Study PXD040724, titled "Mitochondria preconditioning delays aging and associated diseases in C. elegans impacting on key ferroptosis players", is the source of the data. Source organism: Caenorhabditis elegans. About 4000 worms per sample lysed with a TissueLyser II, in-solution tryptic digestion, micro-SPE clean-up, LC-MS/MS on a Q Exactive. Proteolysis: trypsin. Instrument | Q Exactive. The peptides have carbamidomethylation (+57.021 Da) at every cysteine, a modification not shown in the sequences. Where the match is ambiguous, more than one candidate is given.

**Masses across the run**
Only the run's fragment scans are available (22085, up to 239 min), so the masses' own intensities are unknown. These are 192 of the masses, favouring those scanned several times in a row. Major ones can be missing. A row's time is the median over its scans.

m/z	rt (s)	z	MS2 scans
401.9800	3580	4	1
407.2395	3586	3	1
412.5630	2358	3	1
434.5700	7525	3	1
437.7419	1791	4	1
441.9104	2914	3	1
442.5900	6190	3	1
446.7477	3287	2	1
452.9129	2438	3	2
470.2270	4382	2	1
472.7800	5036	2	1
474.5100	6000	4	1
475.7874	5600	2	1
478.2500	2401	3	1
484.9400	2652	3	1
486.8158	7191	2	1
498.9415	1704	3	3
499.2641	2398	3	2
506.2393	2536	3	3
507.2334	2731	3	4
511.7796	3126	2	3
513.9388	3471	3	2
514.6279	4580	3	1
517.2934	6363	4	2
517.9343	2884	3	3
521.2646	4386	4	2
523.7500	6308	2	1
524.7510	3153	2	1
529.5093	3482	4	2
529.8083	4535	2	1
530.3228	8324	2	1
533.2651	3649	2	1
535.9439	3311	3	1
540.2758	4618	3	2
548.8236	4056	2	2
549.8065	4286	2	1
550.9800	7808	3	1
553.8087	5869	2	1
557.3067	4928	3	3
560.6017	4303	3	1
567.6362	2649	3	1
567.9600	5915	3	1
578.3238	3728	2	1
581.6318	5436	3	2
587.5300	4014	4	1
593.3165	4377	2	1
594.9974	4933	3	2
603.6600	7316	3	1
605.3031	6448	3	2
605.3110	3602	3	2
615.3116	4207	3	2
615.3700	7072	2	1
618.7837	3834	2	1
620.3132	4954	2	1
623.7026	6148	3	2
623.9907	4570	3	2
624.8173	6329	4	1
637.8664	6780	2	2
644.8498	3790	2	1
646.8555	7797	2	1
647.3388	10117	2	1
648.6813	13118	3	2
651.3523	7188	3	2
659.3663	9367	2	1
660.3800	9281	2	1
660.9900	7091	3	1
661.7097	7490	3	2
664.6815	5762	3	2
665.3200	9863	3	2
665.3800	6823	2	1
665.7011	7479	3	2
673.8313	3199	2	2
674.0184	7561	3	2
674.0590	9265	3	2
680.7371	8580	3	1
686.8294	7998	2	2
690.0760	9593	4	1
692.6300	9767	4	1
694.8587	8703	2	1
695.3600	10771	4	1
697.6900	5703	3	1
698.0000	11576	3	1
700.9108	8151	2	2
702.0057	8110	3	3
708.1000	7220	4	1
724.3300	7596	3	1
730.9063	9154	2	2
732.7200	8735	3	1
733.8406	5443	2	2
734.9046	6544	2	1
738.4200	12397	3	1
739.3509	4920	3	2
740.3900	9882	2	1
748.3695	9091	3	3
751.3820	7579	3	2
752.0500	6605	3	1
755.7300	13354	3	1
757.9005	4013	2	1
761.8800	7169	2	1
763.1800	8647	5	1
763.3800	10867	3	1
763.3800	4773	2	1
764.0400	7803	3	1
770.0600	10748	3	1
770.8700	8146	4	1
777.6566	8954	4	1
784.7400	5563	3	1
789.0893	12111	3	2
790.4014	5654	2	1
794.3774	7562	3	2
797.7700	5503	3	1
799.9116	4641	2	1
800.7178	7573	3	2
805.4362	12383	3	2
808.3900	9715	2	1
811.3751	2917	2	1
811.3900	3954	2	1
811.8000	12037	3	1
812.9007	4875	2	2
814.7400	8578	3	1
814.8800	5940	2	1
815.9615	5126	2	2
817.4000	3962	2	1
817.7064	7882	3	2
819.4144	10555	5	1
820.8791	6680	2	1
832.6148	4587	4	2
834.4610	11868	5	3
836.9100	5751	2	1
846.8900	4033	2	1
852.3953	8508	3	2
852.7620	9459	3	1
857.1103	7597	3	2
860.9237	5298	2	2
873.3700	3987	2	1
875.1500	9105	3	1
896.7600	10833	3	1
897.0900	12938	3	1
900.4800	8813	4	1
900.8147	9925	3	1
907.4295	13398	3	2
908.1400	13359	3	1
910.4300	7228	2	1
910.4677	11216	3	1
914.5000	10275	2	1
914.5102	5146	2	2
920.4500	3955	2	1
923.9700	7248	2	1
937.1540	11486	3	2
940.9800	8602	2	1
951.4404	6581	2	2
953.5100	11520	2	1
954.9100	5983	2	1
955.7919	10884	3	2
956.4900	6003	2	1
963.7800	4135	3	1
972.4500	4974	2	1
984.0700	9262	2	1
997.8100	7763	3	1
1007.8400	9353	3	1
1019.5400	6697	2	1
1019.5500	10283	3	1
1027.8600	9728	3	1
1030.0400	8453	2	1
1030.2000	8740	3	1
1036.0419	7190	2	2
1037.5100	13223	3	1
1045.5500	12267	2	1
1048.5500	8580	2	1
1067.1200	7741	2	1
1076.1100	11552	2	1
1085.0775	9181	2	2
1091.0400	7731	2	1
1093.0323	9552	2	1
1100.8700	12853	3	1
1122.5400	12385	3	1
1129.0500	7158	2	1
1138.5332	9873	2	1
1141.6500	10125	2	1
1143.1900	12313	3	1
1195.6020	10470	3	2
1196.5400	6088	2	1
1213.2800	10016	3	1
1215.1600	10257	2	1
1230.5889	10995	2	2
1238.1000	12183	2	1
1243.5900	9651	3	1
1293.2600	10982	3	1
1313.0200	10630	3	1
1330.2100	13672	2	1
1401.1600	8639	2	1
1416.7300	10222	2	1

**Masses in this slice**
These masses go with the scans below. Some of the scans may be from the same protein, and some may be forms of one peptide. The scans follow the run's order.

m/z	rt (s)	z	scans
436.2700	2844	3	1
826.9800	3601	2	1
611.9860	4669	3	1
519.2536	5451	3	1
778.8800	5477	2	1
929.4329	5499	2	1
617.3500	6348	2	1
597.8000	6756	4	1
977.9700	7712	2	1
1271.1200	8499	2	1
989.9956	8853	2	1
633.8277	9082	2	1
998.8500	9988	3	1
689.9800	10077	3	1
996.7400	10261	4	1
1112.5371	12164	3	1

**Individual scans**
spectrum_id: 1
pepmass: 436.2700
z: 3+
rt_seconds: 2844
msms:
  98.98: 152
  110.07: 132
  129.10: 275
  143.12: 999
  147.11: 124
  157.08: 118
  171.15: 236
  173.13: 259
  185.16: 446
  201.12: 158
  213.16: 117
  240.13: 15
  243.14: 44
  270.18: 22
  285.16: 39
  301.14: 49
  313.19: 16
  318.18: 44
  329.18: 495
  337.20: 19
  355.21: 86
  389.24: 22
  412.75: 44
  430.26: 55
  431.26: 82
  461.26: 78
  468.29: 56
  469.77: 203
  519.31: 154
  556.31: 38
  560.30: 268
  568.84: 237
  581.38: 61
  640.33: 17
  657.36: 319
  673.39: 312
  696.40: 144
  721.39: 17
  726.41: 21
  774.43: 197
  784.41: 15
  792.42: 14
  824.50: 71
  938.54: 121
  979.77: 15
Interpreted peaks: y1 +K 147.11, y3 +HA 355.21, y4 +L 468.29, y5 +I 581.38, y6 +D 696.40, y7 +K 824.50, y7(2+) 412.75, y8 +N 938.54, y8(2+) 469.77, y9(2+) +V 519.31, y10(2+) +V 568.84, b3 +GIV 270.18, b7 726.41, y1-H2O 129.10, y2-NH3 201.12, y3-H2O 337.20, y8-NH3(2+) 461.26, a2 143.12, IV-CO internal 185.16, IV internal 213.16, NK internal 243.14, VVN internal 313.19, imm(H) 110.07
Call: GIVVNKDILHAK - 0.90
From: T-complex protein 1 subunit gamma (cct-3, Q9N4J8)

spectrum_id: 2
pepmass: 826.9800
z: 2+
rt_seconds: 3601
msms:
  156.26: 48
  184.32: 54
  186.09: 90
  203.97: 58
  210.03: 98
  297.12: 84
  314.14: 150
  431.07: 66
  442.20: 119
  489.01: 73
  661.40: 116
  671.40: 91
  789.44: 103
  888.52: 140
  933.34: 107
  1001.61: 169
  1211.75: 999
Interpreted peaks: y8 888.52, y9 +I 1001.61, y11 +PI 1211.75, b3 +GAG 186.09, b4 +Q 314.14, b5 +Q 442.20, y12-H2O(2+) 661.40, b4-NH3 297.12
Call: GAGQQPIIVLSQGTKR - 0.90
From: T-complex protein 1 subunit gamma (cct-3, Q9N4J8)

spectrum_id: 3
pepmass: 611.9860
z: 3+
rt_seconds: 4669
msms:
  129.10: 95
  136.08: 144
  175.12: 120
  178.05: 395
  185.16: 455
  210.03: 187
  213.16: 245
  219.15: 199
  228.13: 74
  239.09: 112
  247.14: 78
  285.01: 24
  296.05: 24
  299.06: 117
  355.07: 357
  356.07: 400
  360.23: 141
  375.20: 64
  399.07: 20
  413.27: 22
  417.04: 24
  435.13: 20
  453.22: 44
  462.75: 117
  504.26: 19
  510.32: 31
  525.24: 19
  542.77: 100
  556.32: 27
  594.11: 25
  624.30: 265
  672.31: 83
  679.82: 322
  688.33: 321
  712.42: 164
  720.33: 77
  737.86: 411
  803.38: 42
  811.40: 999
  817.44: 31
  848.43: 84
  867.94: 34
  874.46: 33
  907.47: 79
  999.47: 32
Interpreted peaks: y1 +R 175.12, y6 712.42, y8(2+) +PD 462.75, y9(2+) +C 542.77, y10(2+) +Y 624.30, y11(2+) +Q 688.33, y12(2+) +V 737.86, y13(2+) +F 811.40, y14(2+) +I 867.94, b2 +VI 213.16, b3 +F 360.23, y4-NH3 510.32, y8-NH3 907.47, y11-NH3(2+) 679.82, a2 185.16, FV-CO internal 219.15, VQ internal 228.13, FV internal 247.14, FVQ internal 375.20, imm(Y) 136.08
Call: VIFVQYCPDNAPVRR - 0.99
From: Actin-depolymerizing factor 2, isoform c (unc-60, Q07749)

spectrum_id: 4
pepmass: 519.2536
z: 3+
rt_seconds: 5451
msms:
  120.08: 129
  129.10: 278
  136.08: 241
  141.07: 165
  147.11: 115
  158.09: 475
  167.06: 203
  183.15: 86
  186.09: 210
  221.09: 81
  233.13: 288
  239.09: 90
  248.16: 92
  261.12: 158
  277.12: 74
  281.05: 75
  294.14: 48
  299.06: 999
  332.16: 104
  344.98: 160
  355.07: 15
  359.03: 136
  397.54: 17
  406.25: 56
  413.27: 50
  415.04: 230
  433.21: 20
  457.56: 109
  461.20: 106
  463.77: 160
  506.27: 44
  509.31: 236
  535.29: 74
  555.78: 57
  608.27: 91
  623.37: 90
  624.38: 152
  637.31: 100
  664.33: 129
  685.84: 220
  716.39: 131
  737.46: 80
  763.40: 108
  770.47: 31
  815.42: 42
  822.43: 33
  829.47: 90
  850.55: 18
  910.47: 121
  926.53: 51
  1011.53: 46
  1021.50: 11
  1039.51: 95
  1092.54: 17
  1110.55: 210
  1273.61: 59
Interpreted peaks: y1 +K 147.11, y3 +MK 406.25, y4 +E 535.29, y5 +E 664.33, y6 +V 763.40, y7 +F 910.47, y8 +E 1039.51, y9 +A 1110.55, y9(2+) 555.78, y10 +Y 1273.61, y10(2+) 637.31, y11(2+) +P 685.84, y11(3+) 457.56, b2 +NA 186.09, y1-H2O 129.10, y8-H2O 1021.50, y9-H2O 1092.54, a2 158.09, APY internal 332.16, PYAE internal 461.20, PYAEF internal 608.27, imm(F) 120.08, imm(Y) 136.08
Call: NAPYAEFVEEMKK - 0.99
From: Actin-depolymerizing factor 2, isoform c (unc-60, Q07749)

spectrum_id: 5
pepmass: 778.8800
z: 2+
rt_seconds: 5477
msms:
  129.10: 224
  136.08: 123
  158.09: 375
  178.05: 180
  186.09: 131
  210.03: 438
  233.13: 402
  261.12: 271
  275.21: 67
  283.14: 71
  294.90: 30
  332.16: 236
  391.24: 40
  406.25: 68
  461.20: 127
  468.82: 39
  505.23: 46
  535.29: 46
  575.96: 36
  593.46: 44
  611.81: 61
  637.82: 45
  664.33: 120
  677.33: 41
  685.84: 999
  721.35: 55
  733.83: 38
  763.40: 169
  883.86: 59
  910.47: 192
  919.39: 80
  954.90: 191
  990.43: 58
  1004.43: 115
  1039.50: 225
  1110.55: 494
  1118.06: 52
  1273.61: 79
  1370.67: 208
Interpreted peaks: y2 +KK 275.21, y3 +M 406.25, y4 +E 535.29, y5 +E 664.33, y6 +V 763.40, y7 +F 910.47, y8 +E 1039.50, y9 +A 1110.55, y10 +Y 1273.61, y11 +P 1370.67, y11(2+) 685.84, y12(2+) +A 721.35, b2 +NA 186.09, b3 +P 283.14, y1-H2O 129.10, b9-NH3 1004.43, a2 158.09, PY-CO internal 233.13, PY internal 261.12, APY internal 332.16, PYAE internal 461.20, EFVE internal 505.23, imm(Y) 136.08
Call: NAPYAEFVEEMKK at M+1 - 0.99
From: Actin-depolymerizing factor 2, isoform c (unc-60, Q07749)

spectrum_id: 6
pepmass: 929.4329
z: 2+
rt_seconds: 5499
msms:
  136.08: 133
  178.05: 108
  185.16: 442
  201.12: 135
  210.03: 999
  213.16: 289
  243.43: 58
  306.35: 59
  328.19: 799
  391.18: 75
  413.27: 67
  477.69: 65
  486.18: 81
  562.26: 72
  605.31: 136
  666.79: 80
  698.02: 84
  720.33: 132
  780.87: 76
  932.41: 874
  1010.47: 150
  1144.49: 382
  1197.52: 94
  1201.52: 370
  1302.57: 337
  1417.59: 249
Interpreted peaks: y3 +DEK 391.18, y5 +TL 605.31, y6 +D 720.33, y8 +PD 932.41, y10 +PD 1144.49, y11 +G 1201.52, y12 +T 1302.57, y13 +D 1417.59, b2 +IV 213.16, b3 +D 328.19, a2 185.16
Call: IVDIDTGPDPDDTLDEK - 0.99
From: Transthyretin-like family protein (ttr-41, Q86NH9)

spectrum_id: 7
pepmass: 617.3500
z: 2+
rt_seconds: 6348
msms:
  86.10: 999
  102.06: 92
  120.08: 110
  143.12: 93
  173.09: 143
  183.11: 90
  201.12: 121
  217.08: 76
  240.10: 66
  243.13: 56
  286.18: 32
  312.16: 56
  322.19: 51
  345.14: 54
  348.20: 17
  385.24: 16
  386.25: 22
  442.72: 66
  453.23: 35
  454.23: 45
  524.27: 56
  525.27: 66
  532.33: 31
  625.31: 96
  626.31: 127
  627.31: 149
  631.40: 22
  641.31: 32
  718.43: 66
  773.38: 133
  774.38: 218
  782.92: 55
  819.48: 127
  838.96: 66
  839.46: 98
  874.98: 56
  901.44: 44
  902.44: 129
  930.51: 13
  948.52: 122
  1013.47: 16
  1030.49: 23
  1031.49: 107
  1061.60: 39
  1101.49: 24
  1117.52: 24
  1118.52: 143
Interpreted peaks: y4 532.33, y5 +V 631.40, y6 +S 718.43, y7 +T 819.48, y8 +E 948.52, y9 +I 1061.60, b2 +TA 173.09, b3 +I 286.18, y8-H2O 930.51, imm(L/I) 86.10, imm(E) 102.06
Call: TAIETSVMLLR - 0.99
From: T-complex protein 1 subunit gamma (cct-3, Q9N4J8)

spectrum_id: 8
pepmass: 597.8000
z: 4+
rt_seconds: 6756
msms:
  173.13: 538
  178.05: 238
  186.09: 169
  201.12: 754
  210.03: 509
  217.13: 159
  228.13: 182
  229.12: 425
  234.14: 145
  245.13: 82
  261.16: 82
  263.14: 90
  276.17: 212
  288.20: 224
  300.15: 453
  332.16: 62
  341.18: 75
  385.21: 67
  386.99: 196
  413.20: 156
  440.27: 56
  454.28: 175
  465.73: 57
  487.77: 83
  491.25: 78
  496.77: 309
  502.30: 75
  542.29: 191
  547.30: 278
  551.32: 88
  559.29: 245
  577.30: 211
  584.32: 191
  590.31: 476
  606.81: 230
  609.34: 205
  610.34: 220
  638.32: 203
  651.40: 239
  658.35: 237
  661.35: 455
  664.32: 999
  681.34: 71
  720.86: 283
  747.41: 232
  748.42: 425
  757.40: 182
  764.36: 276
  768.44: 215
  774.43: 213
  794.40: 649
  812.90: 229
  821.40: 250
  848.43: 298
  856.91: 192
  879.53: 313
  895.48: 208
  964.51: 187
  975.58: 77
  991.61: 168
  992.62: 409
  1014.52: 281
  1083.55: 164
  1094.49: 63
Interpreted peaks: y2 +SK 234.14, y5 +RGH 584.32, y7 +AI 768.44, y9 +WE 1083.55, y9(2+) 542.29, y10(2+) +E 606.81, y11(2+) +D 664.32, y12(2+) +I 720.86, y14(2+) +NS 821.40, y15(2+) +A 856.91, b5 577.30, b7 +VA 747.41, y14-NH3(2+) 812.90, b4-NH3 413.20, b5-H2O 559.29, b6-H2O 658.35
Call: QSTLFVANSIDEWEAIRGHSK - 0.90
From: C-type lectin domain-containing protein 88 (clec-88, Q86NG3)

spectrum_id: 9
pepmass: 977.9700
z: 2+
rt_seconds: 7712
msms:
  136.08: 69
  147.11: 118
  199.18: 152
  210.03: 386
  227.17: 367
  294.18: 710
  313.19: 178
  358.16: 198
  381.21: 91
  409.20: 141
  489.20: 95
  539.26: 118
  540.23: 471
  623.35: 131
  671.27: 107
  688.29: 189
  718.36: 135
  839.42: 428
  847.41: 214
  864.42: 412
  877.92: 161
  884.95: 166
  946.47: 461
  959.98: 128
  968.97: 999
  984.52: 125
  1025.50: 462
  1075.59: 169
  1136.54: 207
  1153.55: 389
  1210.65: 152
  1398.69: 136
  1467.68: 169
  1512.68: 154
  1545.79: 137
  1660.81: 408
Interpreted peaks: y1 +K 147.11, y3 +FS 381.21, y5 +NK 623.35, y7 +SE 839.42, y8 +W 1025.50, y9 +Q 1153.55, y14(2+) 877.92, b3 +QAL 313.19, b6 +EDM 688.29, y9-NH3 1136.54, b5-NH3 540.23, b6-NH3 671.27, precursor-NH3(2+) 968.97, LED internal 358.16
Call: QALEDMIQWSENKFSK at M+1 - 0.99
From: T-complex protein 1 subunit gamma (cct-3, Q9N4J8)

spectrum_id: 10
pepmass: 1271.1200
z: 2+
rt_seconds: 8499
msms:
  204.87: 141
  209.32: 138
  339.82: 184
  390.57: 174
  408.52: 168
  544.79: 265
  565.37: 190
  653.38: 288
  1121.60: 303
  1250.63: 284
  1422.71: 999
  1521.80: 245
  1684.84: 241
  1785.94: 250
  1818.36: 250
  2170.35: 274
Interpreted peaks: y10 1121.60, y11 +E 1250.63, y13 +TA 1422.71, y14 +V 1521.80, y15 +Y 1684.84, y16 +T 1785.94
Call: IADEYYTYVTAETTTACTVVLR at M+1 - 0.90
From: T-complex protein 1 subunit gamma (cct-3, Q9N4J8)

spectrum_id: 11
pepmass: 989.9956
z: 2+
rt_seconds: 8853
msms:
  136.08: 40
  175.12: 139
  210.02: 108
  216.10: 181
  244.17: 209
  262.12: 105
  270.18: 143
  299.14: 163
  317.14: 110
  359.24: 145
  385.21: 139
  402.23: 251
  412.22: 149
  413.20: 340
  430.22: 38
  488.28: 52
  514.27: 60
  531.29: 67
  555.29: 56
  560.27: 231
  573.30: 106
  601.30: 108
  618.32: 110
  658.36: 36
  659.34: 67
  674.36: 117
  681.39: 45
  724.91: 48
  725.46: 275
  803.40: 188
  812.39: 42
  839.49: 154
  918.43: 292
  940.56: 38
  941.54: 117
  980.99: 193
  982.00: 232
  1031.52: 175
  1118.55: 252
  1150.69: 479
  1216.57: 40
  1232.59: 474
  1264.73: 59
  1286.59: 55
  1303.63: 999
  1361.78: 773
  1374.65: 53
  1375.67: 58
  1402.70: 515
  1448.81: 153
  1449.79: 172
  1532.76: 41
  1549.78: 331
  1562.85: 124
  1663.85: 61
Interpreted peaks: y1 +R 175.12, y3 +AI 359.24, y4 +E 488.28, y5 +W 674.36, y6 +E 803.40, y7 +D 918.43, y8 +I 1031.52, y9 +S 1118.55, y10 +N 1232.59, y11 +A 1303.63, y12 +V 1402.70, y13 +F 1549.78, b2 +QS 216.10, b3 +T 317.14, b4 +L 430.22, y11-NH3 1286.59, b3-H2O 299.14, b4-H2O 412.22, b4-NH3 413.20, b5-NH3 560.27, b6-H2O 658.36, b6-NH3 659.34, precursor-H2O(2+) 980.99
Call: QSTLFVANSIDEWEAIR - 0.99
From: C-type lectin domain-containing protein 88 (clec-88, Q86NG3)
Likely co-fragmented peptide: LGVFNSPNPLTNPLLSAPK/2 at m/z 990.05, with y2 244.17, b3 270.18, y4 402.23, b5 531.29, b6 618.32, y7 725.46, y8 839.49, y11 1150.69, y12 1264.73, y13 1361.78, y14 1448.81, y15 1562.85

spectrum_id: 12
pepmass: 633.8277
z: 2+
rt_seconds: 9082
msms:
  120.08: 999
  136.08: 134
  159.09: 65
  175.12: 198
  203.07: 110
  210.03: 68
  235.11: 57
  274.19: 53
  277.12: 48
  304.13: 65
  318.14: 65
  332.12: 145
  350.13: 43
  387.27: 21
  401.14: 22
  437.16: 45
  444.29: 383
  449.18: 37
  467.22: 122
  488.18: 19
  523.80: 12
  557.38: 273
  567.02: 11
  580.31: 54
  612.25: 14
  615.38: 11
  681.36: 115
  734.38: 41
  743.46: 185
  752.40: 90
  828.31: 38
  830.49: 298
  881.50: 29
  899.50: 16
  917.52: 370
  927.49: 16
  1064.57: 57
Interpreted peaks: y1 +R 175.12, y2 +V 274.19, y3 +L 387.27, y4 +G 444.29, y5 +I 557.38, y6 +W 743.46, y7 +S 830.49, y8 +S 917.52, b2 +DS 203.07, b3 +F 350.13, b4 +S 437.16, y8-H2O 899.50, y9-H2O(2+) 523.80, b3-H2O 332.12, SF internal 235.11, imm(F) 120.08, imm(W) 159.09
Call: DSFSSWIGLVR - 0.99
From: C-type lectin domain-containing protein 88 (clec-88, Q86NG3)
Likely co-fragmented peptide: GFPGYMYTDLATIYER/3 at m/z 632.97, with y3 467.22, y4 580.31, y5 681.36, y6 752.40

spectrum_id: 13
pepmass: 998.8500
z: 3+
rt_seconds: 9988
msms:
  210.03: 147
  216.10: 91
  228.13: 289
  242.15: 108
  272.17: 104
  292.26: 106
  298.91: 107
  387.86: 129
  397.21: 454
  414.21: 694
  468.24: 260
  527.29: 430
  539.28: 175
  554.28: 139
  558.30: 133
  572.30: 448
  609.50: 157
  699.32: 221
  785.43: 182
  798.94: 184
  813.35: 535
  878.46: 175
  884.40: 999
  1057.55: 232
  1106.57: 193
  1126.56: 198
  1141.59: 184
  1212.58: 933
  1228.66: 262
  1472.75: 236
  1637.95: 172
Interpreted peaks: y3 +SYK 397.21, y4 +A 468.24, y5 +A 539.28, y6 +C 699.32, y7 +N 813.35, y8 +A 884.40, y11 +SQL 1212.58, b2 +IN 228.13, b3 +W 414.21, b4 +L 527.29, b14(2+) 798.94, SQ internal 216.10, QL internal 242.15
Call: INWLIKPYSPLVN(+0.98)GWSQLANCAASYK - 0.70; INWLIKPYSPLVNGWSQLANCAASYK at M+1 - 0.20
The 1 Da shift has two readings: isotope or deamidation.
From: C-type lectin domain-containing protein 88 (clec-88, Q86NG3)

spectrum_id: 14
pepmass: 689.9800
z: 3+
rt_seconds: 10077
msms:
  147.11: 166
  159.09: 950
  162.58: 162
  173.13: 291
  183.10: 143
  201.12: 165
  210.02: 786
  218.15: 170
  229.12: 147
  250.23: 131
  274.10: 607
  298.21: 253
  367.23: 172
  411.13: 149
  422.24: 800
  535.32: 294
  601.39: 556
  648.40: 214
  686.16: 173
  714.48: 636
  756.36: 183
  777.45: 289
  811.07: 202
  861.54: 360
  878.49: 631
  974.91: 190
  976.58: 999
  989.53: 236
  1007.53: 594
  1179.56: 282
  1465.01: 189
Interpreted peaks: y1 +K 147.11, y2 +A 218.15, y4 +GF 422.24, y5 +L 535.32, y6 +L 648.40, y7 +E 777.45, y8 +T 878.49, y9 +E 1007.53, y2-NH3 201.12, y9-H2O 989.53, VE internal 229.12, SCY internal 411.13, imm(W) 159.09
Call: YSDSCYWVETELLGFAK - 0.99
From: C-type lectin domain-containing protein 88 (clec-88, Q86NG3)

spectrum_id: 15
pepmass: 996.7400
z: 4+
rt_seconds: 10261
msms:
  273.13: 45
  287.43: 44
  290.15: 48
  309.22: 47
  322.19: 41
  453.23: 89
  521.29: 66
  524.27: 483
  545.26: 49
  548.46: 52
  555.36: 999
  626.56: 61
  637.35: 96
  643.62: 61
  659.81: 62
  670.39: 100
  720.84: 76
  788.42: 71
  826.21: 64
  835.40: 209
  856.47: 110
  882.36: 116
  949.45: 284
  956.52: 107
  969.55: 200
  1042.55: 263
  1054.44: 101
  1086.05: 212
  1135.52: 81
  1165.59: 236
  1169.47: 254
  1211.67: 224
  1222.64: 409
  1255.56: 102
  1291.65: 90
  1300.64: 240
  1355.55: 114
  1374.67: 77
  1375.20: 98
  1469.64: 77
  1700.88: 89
Interpreted peaks: y5 555.36, y6 +D 670.39, y7 +W 856.47, y8 +I 969.55, y10 +LE 1211.67, y16(2+) 956.52, y18(2+) +GD 1042.55, y19(2+) +S 1086.05, y24(2+) 1300.64, b3 +AIH 322.19, b5 +AQ 521.29, b8 +NAE 835.40, b9 +N 949.45, b10 +W 1135.52, b13(2+) +TFG 720.84, y24-H2O(2+) 1291.65
Call: AIHAQNAENWTFGVDGTSGDLVDMNKLEIWDPLAVR at M+1 - 0.90
From: T-complex protein 1 subunit gamma (cct-3, Q9N4J8)

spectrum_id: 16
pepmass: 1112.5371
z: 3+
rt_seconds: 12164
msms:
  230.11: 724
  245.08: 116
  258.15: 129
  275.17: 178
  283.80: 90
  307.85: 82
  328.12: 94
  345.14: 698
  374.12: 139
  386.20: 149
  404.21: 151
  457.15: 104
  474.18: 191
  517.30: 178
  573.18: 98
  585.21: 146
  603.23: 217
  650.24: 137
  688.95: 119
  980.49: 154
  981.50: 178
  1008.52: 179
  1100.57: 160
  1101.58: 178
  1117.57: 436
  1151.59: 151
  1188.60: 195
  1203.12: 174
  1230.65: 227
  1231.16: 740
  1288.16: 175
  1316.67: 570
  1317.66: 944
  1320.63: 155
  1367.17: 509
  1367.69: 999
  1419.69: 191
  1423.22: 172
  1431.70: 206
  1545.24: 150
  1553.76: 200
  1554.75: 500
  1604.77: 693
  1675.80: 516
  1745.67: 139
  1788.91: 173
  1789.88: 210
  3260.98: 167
Interpreted peaks: y2 +QK 275.17, y3 +E 404.21, y4 +L 517.30, y8 980.49, y9 +H 1117.57, y10 +A 1188.60, y14 1604.77, y15 +A 1675.80, y16 +L 1788.91, y21(2+) 1151.59, y23(2+) +GT 1230.65, y24(2+) +D 1288.16, y25(2+) +G 1316.67, y26(2+) +T 1367.17, y27(2+) +E 1431.70, y29(2+) +DE 1553.76, b2 +TQ 230.11, b3 +D 345.14, b4 +E 474.18, b5 +E 603.23, y2-NH3 258.15, y3-H2O 386.20, y27-NH3(2+) 1423.22, y29-NH3(2+) 1545.24, b3-NH3 328.12, b4-NH3 457.15, b5-H2O 585.21, DE internal 245.08, DEE internal 374.12, y8 M+1 981.50
Call: TQDEETGDGTTSVIILAGEVMAHAQTYLEQK - 0.99
From: T-complex protein 1 subunit gamma (cct-3, Q9N4J8)

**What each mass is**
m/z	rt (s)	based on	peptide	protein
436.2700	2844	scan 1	GIVVNKDILHAK	cct-3
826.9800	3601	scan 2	GAGQQPIIVLSQGTKR	cct-3
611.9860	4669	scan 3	VIFVQYCPDNAPVRR	unc-60
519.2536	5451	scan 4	NAPYAEFVEEMKK	unc-60
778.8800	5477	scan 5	NAPYAEFVEEMKK at M+1	unc-60
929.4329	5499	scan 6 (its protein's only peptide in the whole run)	IVDIDTGPDPDDTLDEK	ttr-41 (rests on one peptide)
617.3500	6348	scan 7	TAIETSVMLLR	cct-3
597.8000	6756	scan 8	QSTLFVANSIDEWEAIRGHSK	clec-88
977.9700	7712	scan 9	QALEDMIQWSENKFSK at M+1	cct-3
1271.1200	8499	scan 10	IADEYYTYVTAETTTACTVVLR at M+1	cct-3
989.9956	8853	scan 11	QSTLFVANSIDEWEAIR	clec-88
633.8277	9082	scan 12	DSFSSWIGLVR	clec-88
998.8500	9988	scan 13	INWLIKPYSPLVN(+0.98)GWSQLANCAASYK (uncertain)	clec-88
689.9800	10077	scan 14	YSDSCYWVETELLGFAK	clec-88
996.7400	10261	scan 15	AIHAQNAENWTFGVDGTSGDLVDMNKLEIWDPLAVR at M+1	cct-3
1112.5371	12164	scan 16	TQDEETGDGTTSVIILAGEVMAHAQTYLEQK	cct-3

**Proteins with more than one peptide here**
- Scans 1, 2, 7, 9, 10, 15 and 16: 7 peptides of T-complex protein 1 subunit gamma (cct-3, Q9N4J8). These scans cover residues 3-18, 88-118, 130-145, 220-231, 358-379, 470-505 and 511-521 of its 543 residues.
- Scans 3, 4 and 5: 2 peptides of Actin-depolymerizing factor 2, isoform c (unc-60, Q07749). These scans cover residues 47-59 and 92-106 of its 152 residues.
- Scans 8, 11, 12, 13 and 14: 5 peptides of C-type lectin domain-containing protein 88 (clec-88, Q86NG3). These scans cover residues 88-104, 113-144 and 168-193 of its 228 residues.